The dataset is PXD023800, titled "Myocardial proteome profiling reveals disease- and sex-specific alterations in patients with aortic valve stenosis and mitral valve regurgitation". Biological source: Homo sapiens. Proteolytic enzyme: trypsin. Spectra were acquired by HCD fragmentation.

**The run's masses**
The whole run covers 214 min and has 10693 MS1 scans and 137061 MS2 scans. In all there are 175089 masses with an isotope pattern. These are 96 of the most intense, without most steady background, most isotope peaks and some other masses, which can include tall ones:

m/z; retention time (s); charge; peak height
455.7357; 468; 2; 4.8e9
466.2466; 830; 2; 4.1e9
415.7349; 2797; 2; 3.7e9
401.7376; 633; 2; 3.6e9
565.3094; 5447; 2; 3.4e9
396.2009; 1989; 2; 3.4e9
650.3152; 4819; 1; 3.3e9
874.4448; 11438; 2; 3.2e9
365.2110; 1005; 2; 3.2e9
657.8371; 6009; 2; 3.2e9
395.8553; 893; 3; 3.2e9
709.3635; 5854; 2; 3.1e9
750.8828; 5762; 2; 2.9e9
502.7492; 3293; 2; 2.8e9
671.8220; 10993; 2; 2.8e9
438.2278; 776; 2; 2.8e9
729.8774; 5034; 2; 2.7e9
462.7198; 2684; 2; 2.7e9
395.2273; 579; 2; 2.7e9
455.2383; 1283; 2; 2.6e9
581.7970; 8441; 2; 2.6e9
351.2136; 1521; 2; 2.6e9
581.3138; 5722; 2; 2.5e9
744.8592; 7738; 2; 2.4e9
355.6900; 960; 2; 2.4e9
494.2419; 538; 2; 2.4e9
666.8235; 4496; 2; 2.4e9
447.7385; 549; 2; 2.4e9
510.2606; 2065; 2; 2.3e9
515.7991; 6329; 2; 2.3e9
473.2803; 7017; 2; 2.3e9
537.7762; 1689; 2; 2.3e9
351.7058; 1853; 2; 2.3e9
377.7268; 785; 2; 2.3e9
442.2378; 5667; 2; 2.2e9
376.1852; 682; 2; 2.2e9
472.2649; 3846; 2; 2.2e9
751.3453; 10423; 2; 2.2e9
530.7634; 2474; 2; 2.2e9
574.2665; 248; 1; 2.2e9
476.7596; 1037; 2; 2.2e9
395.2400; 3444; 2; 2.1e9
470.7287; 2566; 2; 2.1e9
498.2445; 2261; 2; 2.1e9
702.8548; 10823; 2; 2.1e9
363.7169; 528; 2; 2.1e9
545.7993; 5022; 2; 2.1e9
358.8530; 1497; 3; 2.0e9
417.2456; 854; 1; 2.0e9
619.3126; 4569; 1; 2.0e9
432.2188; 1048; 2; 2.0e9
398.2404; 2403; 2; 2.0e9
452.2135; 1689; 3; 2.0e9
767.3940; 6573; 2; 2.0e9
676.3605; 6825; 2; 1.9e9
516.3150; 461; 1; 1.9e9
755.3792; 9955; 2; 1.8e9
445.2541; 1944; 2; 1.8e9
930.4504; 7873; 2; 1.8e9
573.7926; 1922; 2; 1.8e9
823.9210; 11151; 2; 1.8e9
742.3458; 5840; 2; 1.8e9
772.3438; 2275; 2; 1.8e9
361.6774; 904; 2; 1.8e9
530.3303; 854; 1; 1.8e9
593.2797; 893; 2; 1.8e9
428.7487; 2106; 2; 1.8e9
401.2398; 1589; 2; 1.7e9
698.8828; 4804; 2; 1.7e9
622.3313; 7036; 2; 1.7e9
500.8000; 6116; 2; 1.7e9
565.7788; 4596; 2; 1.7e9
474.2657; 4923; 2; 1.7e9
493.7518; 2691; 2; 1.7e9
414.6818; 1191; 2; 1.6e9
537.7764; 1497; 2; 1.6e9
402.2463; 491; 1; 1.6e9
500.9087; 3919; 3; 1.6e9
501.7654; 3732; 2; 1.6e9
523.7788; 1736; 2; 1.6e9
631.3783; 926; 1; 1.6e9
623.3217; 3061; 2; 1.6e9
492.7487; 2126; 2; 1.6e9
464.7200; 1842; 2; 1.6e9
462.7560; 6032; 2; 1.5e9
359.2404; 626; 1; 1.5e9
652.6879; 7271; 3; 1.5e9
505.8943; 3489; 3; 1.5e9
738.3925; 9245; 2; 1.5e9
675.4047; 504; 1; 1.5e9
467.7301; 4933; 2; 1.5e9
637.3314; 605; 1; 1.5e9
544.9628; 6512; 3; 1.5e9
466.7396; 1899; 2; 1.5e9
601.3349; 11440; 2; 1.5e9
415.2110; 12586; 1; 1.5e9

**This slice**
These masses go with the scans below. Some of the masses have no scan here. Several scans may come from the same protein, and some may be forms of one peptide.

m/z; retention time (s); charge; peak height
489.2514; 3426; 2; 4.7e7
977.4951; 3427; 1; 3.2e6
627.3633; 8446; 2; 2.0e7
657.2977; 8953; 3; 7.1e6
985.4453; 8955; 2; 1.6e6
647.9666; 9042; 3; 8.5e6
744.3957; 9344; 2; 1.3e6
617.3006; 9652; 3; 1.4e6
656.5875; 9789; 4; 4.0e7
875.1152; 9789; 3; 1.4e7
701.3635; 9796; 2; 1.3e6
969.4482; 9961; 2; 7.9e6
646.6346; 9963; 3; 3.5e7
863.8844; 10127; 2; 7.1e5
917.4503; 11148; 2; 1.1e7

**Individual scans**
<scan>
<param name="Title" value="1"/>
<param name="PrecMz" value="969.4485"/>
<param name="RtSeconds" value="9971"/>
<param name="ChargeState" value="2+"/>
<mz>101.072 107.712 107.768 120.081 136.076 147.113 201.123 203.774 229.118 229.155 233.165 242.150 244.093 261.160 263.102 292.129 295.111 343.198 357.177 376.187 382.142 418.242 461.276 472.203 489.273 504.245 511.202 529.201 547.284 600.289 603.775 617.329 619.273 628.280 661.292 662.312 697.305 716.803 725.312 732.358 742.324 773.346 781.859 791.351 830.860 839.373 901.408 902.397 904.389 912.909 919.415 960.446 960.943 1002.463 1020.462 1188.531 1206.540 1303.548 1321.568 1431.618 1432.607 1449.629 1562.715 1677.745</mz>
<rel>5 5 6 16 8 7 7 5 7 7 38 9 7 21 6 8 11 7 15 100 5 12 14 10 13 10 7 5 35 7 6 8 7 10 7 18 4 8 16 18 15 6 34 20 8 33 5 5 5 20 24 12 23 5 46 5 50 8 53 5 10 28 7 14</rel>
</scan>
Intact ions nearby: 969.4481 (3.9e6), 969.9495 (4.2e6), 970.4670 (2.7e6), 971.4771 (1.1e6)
Candidates:
1. IFDLQDWTQEDERDK, probability 99%
Source protein: Succinate--CoA ligase [ADP-forming] subunit beta, mitochondrial (SUCLA2, Q9P2R7)
Marked peaks:
  101.072 imm(Q)
  120.081 imm(F)
  147.113 y1
  201.123 internal DL-CO
  229.118 internal DL
  233.165 a2
  242.150 internal LQ
  244.093 internal QD
  261.160 b2
  263.102 internal FD
  357.177 internal DLQ
  376.187 b3
  418.242 y3
  461.276 a4
  472.203 internal DLQD
  489.273 b4
  504.245 internal FDLQ
  547.284 y4
  603.775 y9 2+
  617.329 b5
  661.292 y10 2+
  662.312 y5
  716.803 y11-NH3 2+
  725.312 y11 2+
  732.358 b6
  773.346 y6-H2O
  781.859 y12 2+
  791.351 y6
  830.860 y13-NH3 2+
  839.373 y13 2+
  901.408 b7-NH3
  904.389 y14-NH3 2+
  912.909 y14 2+
  919.415 y7
  960.446 prec-H2O 2+
  960.943 prec-NH3 2+
  1002.463 b8-NH3
  1020.462 y8
  1188.531 y9-H2O
  1206.540 y9
  1303.548 y10-H2O
  1321.568 y10
  1431.618 y11-H2O
  1432.607 y11-NH3
  1449.629 y11
  1562.715 y12
  1677.745 y13

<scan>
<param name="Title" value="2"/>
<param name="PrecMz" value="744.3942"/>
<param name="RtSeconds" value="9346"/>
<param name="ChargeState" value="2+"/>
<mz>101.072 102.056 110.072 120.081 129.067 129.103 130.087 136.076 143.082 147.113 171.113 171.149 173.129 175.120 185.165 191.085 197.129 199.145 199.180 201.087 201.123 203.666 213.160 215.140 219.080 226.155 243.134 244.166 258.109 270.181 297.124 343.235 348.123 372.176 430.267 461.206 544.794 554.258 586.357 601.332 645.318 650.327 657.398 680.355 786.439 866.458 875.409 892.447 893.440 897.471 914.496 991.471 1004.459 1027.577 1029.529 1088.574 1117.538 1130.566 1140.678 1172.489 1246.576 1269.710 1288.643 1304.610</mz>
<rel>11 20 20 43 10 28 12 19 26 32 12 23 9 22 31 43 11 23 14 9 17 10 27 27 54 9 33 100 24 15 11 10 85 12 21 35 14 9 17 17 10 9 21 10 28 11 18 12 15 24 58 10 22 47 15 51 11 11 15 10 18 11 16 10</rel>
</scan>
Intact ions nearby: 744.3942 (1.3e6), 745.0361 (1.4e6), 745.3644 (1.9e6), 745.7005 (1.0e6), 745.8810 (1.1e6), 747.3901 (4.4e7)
Candidates:
1. SMELLQEAGVSVPK, probability 99%
Source protein: Succinate--CoA ligase [ADP-forming] subunit beta, mitochondrial (SUCLA2, Q9P2R7)
Marked peaks:
  101.072 imm(Q)
  102.056 imm(E)
  129.067 internal AG
  129.103 y1-H2O
  130.087 y1-NH3
  147.113 y1
  191.085 a2
  197.129 internal VP
  201.087 internal EA
  215.140 internal EL-CO
  219.080 b2
  226.155 y2-H2O
  243.134 internal EL
  244.166 y2
  258.109 internal QE
  343.235 y3
  348.123 b3
  430.267 y4
  461.206 b4
  586.357 y6
  657.398 y7
  786.439 y8
  897.471 y9-NH3
  914.496 y9
  1027.577 y10
  1269.710 y12

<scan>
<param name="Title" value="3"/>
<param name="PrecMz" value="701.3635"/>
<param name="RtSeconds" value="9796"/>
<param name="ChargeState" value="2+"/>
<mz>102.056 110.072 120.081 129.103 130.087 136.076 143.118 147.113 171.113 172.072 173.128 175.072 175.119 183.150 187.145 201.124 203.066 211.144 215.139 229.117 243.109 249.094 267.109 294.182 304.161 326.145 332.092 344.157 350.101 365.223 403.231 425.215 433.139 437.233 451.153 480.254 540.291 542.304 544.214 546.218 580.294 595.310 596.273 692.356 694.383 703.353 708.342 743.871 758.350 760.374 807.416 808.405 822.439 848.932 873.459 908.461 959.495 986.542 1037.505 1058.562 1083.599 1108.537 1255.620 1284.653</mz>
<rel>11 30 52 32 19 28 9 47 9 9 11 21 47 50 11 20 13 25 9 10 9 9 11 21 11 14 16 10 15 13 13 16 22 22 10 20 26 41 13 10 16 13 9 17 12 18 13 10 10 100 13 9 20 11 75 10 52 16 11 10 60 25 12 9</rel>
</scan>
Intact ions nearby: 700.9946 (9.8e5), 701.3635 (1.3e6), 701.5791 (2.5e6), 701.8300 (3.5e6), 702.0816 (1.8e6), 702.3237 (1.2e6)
Candidates:
1. GGGATVHQVTEAFK, probability 99%
Source protein: Succinate--CoA ligase [ADP-forming] subunit beta, mitochondrial (SUCLA2, Q9P2R7)
Marked peaks:
  102.056 imm(E)
  110.072 imm(H)
  120.081 imm(F)
  129.103 y1-H2O
  130.087 y1-NH3
  147.113 y1
  172.072 b3
  243.109 b4
  294.182 y2
  326.145 b5-H2O
  344.157 b5
  365.223 y3
  425.215 b6-H2O
  480.254 y8 2+
  580.294 b7
  595.310 y5
  692.356 prec-H2O 2+
  694.383 y6
  708.342 b8
  807.416 b9
  822.439 y7
  908.461 b10
  959.495 y8
  1037.505 b11
  1058.562 y9
  1108.537 b12
  1255.620 b13

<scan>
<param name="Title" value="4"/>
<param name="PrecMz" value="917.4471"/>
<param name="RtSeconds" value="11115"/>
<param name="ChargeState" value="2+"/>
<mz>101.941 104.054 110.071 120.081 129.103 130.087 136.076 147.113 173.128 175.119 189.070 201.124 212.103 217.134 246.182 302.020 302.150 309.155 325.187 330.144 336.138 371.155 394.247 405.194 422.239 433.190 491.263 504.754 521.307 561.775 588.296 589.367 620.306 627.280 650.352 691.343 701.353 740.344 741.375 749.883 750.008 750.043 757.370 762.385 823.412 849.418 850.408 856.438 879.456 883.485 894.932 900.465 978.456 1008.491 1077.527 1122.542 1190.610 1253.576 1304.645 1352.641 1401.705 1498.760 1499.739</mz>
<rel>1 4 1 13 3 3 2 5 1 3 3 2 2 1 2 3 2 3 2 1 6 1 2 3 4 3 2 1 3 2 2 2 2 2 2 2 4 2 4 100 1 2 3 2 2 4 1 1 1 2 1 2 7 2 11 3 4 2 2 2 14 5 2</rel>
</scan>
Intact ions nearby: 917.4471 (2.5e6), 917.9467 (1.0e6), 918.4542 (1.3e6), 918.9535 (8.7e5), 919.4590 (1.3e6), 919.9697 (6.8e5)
Candidates:
1. MGFPPNIVESAAENMVK, probability 99%
Source protein: Succinate--CoA ligase [ADP-forming] subunit beta, mitochondrial (SUCLA2, Q9P2R7)
Marked peaks:
  104.054 imm(M)
  120.081 imm(F)
  129.103 y1-H2O
  130.087 y1-NH3
  147.113 y1
  189.070 b2
  212.103 internal PN
  246.182 y2
  302.150 internal GFP
  309.155 internal PPN
  325.187 internal PNI
  336.138 b3
  405.194 a4
  422.239 internal PPNI
  433.190 b4
  491.263 y4
  521.307 internal PPNIV
  620.306 y5
  650.352 internal PPNIVE
  691.343 y6
  701.353 y13 2+
  740.344 b7-NH3
  741.375 y14-NH3 2+
  749.883 y14 2+
  757.370 b7
  762.385 y7
  823.412 y15 2+
  849.418 y8
  856.438 b8
  978.456 y9
  1077.527 y10
  1190.610 y11
  1304.645 y12
  1401.705 y13
  1498.760 y14

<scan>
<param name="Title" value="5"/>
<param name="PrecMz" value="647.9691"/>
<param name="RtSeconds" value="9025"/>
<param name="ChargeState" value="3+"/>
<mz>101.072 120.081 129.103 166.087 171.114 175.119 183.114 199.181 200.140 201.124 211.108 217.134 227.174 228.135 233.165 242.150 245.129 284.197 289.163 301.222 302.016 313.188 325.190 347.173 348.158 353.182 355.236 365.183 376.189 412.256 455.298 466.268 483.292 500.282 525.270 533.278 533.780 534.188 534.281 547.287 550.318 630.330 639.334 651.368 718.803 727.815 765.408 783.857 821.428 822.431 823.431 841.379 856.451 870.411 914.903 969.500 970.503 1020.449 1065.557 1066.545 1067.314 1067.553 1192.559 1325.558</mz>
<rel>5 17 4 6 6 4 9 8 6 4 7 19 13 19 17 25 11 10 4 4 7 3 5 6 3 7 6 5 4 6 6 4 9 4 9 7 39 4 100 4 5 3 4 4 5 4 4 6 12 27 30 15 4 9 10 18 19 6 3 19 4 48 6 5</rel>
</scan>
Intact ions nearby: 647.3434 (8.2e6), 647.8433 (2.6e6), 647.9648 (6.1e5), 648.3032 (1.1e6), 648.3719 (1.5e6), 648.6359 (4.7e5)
Candidates:
1. IFDLQDW(+3.99)TQEDERDK, probability 40%
Source protein: Succinate--CoA ligase [ADP-forming] subunit beta, mitochondrial (SUCLA2, Q9P2R7), if the peptide is right
Marked peaks:
  101.072 imm(Q)
  120.081 imm(F)
  129.103 y1-H2O
  233.165 a2
  376.189 b3
  547.287 y4
  718.803 y11-NH3 2+
  783.857 y12 2+
  841.379 y13 2+
  914.903 y14 2+
  1020.449 y8
  1325.558 y10

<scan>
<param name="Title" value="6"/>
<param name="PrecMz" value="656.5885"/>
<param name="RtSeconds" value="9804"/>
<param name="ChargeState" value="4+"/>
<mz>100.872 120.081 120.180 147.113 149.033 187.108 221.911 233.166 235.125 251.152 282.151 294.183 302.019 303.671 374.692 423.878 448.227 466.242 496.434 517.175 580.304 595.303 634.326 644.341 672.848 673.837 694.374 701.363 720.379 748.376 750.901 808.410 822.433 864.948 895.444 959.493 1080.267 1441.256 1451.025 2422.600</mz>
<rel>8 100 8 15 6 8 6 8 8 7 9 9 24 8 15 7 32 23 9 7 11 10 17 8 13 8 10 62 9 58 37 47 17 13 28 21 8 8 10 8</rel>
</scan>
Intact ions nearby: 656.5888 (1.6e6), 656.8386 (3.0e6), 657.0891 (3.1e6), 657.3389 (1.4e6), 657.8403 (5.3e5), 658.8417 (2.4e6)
Relative to scan 3, this peptide measures about 1221.61 Da heavier. Shared peaks include scan 3's y1, y2, y5, y6, y7 and y8.
Candidates:
1. LHGGTPANFLDVGGGATVHQVTEAFK, probability 99%
Source protein: Succinate--CoA ligase [ADP-forming] subunit beta, mitochondrial (SUCLA2, Q9P2R7)
Marked peaks:
  120.081 imm(F)
  147.113 y1
  251.152 b2
  282.151 b6 2+
  294.183 y2
  374.692 b8 2+
  448.227 b9 2+
  466.242 b5
  580.304 y10 2+
  595.303 y5
  634.326 b7
  644.341 y12 2+
  672.848 y13 2+
  694.374 y6
  701.363 y14 2+
  720.379 a8
  748.376 b8
  750.901 y15 2+
  808.410 y16 2+
  822.433 y7
  864.948 y17 2+
  895.444 b9
  959.493 y8

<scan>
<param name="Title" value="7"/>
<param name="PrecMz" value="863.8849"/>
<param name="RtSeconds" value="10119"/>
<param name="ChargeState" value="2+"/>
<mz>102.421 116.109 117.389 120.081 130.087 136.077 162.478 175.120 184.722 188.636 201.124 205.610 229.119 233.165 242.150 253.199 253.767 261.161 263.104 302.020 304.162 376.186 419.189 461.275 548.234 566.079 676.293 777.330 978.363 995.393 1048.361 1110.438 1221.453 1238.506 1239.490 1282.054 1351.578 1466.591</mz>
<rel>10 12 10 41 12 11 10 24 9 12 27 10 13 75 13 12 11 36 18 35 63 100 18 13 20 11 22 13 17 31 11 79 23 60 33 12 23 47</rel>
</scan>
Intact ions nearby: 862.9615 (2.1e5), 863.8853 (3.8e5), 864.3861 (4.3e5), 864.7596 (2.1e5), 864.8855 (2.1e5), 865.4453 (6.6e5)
Compared with scan 1, this peptide measures about 211.13 Da lighter. The peaks in common include scan 1's b2 and b3. Moved by the same mass: that scan's y9 to 995.393 (y7 here), y10 to 1110.438 (y8 here), y11 to 1238.506 (y9 here), y12 to 1351.578 (y10 here), y13 to 1466.591 (y11 here).
Candidates:
1. IFDLQDW(+31.99)TQEDER, probability 90%
Source protein: Succinate--CoA ligase [ADP-forming] subunit beta, mitochondrial (SUCLA2, Q9P2R7)
Marked peaks:
  120.081 imm(F)
  175.120 y1
  201.124 internal DL-CO
  229.119 internal DL
  233.165 a2
  242.150 internal LQ
  261.161 b2
  263.104 internal FD
  304.162 y2
  376.186 b3
  419.189 y3
  548.234 y4
  676.293 y5
  777.330 y6
  995.393 y7
  1110.438 y8
  1221.453 y9-NH3
  1238.506 y9
  1351.578 y10
  1466.591 y11

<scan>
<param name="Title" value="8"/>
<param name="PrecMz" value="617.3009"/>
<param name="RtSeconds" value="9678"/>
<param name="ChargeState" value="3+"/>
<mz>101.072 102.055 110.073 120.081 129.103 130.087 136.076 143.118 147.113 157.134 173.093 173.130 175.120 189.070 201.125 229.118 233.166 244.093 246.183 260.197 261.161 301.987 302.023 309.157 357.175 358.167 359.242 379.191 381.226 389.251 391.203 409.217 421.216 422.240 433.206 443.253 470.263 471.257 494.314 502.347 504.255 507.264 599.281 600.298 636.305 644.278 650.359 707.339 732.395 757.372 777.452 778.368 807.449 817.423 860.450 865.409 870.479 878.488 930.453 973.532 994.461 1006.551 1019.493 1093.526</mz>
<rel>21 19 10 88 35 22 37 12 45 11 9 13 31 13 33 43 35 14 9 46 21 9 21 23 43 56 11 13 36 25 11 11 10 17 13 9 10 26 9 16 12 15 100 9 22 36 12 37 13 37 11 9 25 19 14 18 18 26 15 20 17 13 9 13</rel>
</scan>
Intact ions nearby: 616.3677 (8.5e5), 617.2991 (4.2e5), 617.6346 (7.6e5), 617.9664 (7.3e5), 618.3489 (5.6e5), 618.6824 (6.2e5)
Relative to scan 4, this peptide measures about 16.00 Da heavier. The peaks in common include scan 4's b2, b7, y1 and y2. Shifted by that mass: scan 4's y4 to 507.264, y5 to 636.305, y6 to 707.339, y7 to 778.368, y8 to 865.409.
Candidates:
1. MGFPPNIVESAAENM(+15.99)VK, probability 99%
Source protein: Succinate--CoA ligase [ADP-forming] subunit beta, mitochondrial (SUCLA2, Q9P2R7)
Marked peaks:
  102.055 imm(E)
  120.081 imm(F)
  129.103 y1-H2O
  130.087 y1-NH3
  147.113 y1
  189.070 b2
  246.183 y2
  309.157 internal PPN
  422.240 internal PPNI
  433.206 y8 2+
  507.264 y4
  636.305 y5
  644.278 b6
  707.339 y6
  757.372 b7
  778.368 y7
  865.409 y8
  930.453 y9-CH4SO
  994.461 y9
  1093.526 y10

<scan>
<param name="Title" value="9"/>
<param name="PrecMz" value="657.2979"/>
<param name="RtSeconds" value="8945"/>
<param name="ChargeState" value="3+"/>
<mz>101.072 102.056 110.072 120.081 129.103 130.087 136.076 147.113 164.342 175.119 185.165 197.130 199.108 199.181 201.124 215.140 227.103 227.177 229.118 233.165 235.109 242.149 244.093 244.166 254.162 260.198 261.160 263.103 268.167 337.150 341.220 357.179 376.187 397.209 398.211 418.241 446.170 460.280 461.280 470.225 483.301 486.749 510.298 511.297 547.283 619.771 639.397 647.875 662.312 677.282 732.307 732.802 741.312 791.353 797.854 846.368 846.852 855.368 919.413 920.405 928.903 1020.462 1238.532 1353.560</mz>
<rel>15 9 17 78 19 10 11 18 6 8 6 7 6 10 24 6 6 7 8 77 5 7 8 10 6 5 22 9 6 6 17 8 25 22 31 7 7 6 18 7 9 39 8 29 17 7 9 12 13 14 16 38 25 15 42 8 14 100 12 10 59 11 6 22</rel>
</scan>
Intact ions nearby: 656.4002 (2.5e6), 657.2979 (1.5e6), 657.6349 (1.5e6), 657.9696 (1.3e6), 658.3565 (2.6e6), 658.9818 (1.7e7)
Against scan 1, the neutral mass is about 31.99 Da heavier. Shared peaks include that scan's b3, y1, y3, y4, y5, y6, y7 and y8. Moved by the same mass, divided by the ion's charge: that scan's y9 to 1238.532, y9 2+ to 619.771, y10 to 1353.560, y10 2+ to 677.282, y11 2+ to 741.312.
Candidates:
1. IFDLQDW(+31.99)TQEDERDK, probability 90%
Source protein: Succinate--CoA ligase [ADP-forming] subunit beta, mitochondrial (SUCLA2, Q9P2R7)
Marked peaks:
  101.072 imm(Q)
  102.056 imm(E)
  120.081 imm(F)
  129.103 y1-H2O
  130.087 y1-NH3
  147.113 y1
  201.124 internal DL-CO
  229.118 internal DL
  233.165 a2
  235.109 internal FD-CO
  242.149 internal LQ
  244.093 internal QD
  261.160 b2
  263.103 internal FD
  357.179 internal DLQ
  376.187 b3
  418.241 y3
  547.283 y4
  619.771 y9 2+
  662.312 y5
  677.282 y10 2+
  732.307 y11-H2O 2+
  732.802 y11-NH3 2+
  741.312 y11 2+
  791.353 y6
  797.854 y12 2+
  846.368 b13-NH3 2+
  846.852 y13-NH3 2+
  855.368 y13 2+
  919.413 y7
  928.903 y14 2+
  1020.462 y8
  1238.532 y9
  1353.560 y10

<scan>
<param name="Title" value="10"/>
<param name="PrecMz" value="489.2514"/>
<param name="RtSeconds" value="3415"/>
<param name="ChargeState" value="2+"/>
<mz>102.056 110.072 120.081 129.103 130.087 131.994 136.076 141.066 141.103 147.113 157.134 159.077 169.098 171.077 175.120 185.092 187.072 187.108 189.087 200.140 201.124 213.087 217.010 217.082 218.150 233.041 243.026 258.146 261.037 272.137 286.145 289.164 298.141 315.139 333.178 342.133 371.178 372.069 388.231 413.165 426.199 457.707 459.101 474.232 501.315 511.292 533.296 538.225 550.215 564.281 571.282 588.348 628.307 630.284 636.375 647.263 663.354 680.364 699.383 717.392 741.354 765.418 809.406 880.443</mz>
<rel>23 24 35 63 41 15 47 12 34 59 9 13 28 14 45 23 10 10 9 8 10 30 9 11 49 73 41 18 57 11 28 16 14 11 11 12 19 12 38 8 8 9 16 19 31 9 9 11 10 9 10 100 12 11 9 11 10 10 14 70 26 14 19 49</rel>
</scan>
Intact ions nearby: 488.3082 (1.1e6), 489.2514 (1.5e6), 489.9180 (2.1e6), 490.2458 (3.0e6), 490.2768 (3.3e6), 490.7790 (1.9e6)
Candidates:
1. PDEAYAIAK, probability 98%
Source protein: Succinate--CoA ligase [ADP-forming] subunit beta, mitochondrial (SUCLA2, Q9P2R7)
Marked peaks:
  102.056 imm(E)
  129.103 y1-H2O
  130.087 y1-NH3
  136.076 imm(Y)
  147.113 y1
  185.092 a2
  200.140 y2-H2O
  201.124 y2-NH3
  213.087 b2
  218.150 y2
  342.133 b3
  413.165 b4
  636.375 y6
  647.263 b6
  765.418 y7
  880.443 y8
Likely also present: PAEFTVDAK (2+), giving b2 169.098, b3 298.141, y3 333.178, y5 533.296, y6 680.364, y7 809.406

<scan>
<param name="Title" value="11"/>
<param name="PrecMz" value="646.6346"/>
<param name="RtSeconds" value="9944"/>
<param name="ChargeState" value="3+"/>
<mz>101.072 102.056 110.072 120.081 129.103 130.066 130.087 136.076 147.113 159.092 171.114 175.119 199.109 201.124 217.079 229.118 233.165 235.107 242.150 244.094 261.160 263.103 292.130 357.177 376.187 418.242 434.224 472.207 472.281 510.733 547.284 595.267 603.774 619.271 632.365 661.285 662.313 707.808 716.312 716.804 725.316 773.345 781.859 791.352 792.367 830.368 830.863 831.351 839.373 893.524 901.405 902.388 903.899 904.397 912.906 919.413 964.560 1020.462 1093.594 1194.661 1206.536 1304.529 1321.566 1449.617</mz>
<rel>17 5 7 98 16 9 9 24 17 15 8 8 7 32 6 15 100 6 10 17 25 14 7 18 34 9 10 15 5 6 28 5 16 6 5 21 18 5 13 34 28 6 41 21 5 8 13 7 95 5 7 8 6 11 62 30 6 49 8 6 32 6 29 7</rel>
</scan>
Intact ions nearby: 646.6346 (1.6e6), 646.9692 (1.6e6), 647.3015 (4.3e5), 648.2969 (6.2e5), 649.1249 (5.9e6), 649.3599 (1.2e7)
Same neutral mass as scan 1, in a different charge state and at about the same time. The peaks in common include that scan's y9 2+, y10, y10 2+, y11, y11 2+, y12 2+, y13 2+ and y14 2+.
Candidates:
1. IFDLQDWTQEDERDK, probability 99%
Source protein: Succinate--CoA ligase [ADP-forming] subunit beta, mitochondrial (SUCLA2, Q9P2R7)
Marked peaks:
  101.072 imm(Q)
  102.056 imm(E)
  120.081 imm(F)
  129.103 y1-H2O
  130.087 y1-NH3
  147.113 y1
  159.092 imm(W)
  201.124 internal DL-CO
  229.118 internal DL
  233.165 a2
  235.107 internal FD-CO
  242.150 internal LQ
  244.094 internal QD
  261.160 b2
  263.103 internal FD
  357.177 internal DLQ
  376.187 b3
  418.242 y3
  472.207 internal DLQD
  510.733 y8 2+
  547.284 y4
  603.774 y9 2+
  661.285 y10 2+
  662.313 y5
  716.312 y11-H2O 2+
  716.804 y11-NH3 2+
  725.316 y11 2+
  773.345 y6-H2O
  781.859 y12 2+
  791.352 y6
  830.368 b13-NH3 2+
  830.863 y13-NH3 2+
  839.373 y13 2+
  901.405 b7-NH3
  902.388 y7-NH3
  903.899 y14-H2O 2+
  904.397 y14-NH3 2+
  912.906 y14 2+
  919.413 y7
  1020.462 y8
  1206.536 y9
  1304.529 y10-NH3
  1321.566 y10
  1449.617 y11

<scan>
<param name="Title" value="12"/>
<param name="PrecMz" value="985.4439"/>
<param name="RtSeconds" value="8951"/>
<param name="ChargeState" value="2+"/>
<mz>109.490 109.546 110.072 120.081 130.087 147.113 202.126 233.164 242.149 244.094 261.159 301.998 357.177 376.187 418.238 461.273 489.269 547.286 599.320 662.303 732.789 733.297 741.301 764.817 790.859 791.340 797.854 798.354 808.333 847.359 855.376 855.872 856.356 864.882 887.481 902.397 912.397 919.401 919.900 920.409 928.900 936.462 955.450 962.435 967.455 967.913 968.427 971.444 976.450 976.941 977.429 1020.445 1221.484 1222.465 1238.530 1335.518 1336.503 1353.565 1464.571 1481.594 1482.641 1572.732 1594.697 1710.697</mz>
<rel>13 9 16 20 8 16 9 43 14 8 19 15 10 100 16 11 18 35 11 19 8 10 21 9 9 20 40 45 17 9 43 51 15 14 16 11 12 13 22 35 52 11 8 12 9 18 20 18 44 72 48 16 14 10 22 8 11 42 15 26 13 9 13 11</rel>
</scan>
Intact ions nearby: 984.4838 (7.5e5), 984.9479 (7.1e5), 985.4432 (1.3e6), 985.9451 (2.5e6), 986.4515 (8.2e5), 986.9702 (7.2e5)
Same neutral mass as scan 9, at another charge and at about the same time. Shared peaks include that scan's y7, y8, y9, y10, y11 2+, y12 2+, y13 2+ and y14 2+.
Candidates:
1. IFDLQDW(+31.99)TQEDERDK, probability 90%
Source protein: Succinate--CoA ligase [ADP-forming] subunit beta, mitochondrial (SUCLA2, Q9P2R7)
Marked peaks:
  120.081 imm(F)
  130.087 y1-NH3
  147.113 y1
  233.164 a2
  242.149 internal LQ
  244.094 internal QD
  261.159 b2
  357.177 internal DLQ
  376.187 b3
  418.238 y3
  461.273 a4
  489.269 b4
  547.286 y4
  599.320 b5-H2O
  662.303 y5
  732.789 y11-NH3 2+
  733.297 y11-NH3 2+ isotope
  741.301 y11 2+
  791.340 y6
  797.854 y12 2+
  798.354 y12 2+ isotope
  855.376 y13 2+
  855.872 y13 2+ isotope
  902.397 y7-NH3
  912.397 b14 2+
  919.401 y7
  919.900 y14-H2O 2+
  920.409 y14-H2O 2+ isotope
  928.900 y14 2+
  976.450 prec-H2O 2+
  976.941 prec-NH3 2+
  1020.445 y8
  1221.484 y9-NH3
  1238.530 y9
  1336.503 y10-NH3
  1353.565 y10
  1464.571 y11-NH3
  1481.594 y11
  1594.697 y12

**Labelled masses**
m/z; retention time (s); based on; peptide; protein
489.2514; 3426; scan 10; PDEAYAIAK; SUCLA2
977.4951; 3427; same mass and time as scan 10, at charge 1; PDEAYAIAK; SUCLA2
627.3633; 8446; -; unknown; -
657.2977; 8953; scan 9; IFDLQDW(+31.99)TQEDERDK; SUCLA2
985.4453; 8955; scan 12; IFDLQDW(+31.99)TQEDERDK; SUCLA2
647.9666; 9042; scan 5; IFDLQDW(+3.99)TQEDERDK (only a guess); SUCLA2, if the peptide is right
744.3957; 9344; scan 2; SMELLQEAGVSVPK; SUCLA2
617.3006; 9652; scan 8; MGFPPNIVESAAENM(+15.99)VK; SUCLA2
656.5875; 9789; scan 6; LHGGTPANFLDVGGGATVHQVTEAFK; SUCLA2
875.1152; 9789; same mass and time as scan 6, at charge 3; LHGGTPANFLDVGGGATVHQVTEAFK; SUCLA2
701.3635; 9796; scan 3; GGGATVHQVTEAFK; SUCLA2
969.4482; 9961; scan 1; IFDLQDWTQEDERDK; SUCLA2
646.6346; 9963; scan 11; IFDLQDWTQEDERDK; SUCLA2
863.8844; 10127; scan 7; IFDLQDW(+31.99)TQEDER; SUCLA2
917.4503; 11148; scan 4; MGFPPNIVESAAENMVK; SUCLA2

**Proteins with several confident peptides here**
- Scans 1, 2, 3, 4, 6, 7, 8, 9, 10, 11 and 12: 7 peptides of Succinate--CoA ligase [ADP-forming] subunit beta, mitochondrial (SUCLA2, Q9P2R7). These scans cover residues 60-73, 80-88, 226-242, 288-302 and 337-362 of its 463 residues. Scan 5 may belong here too.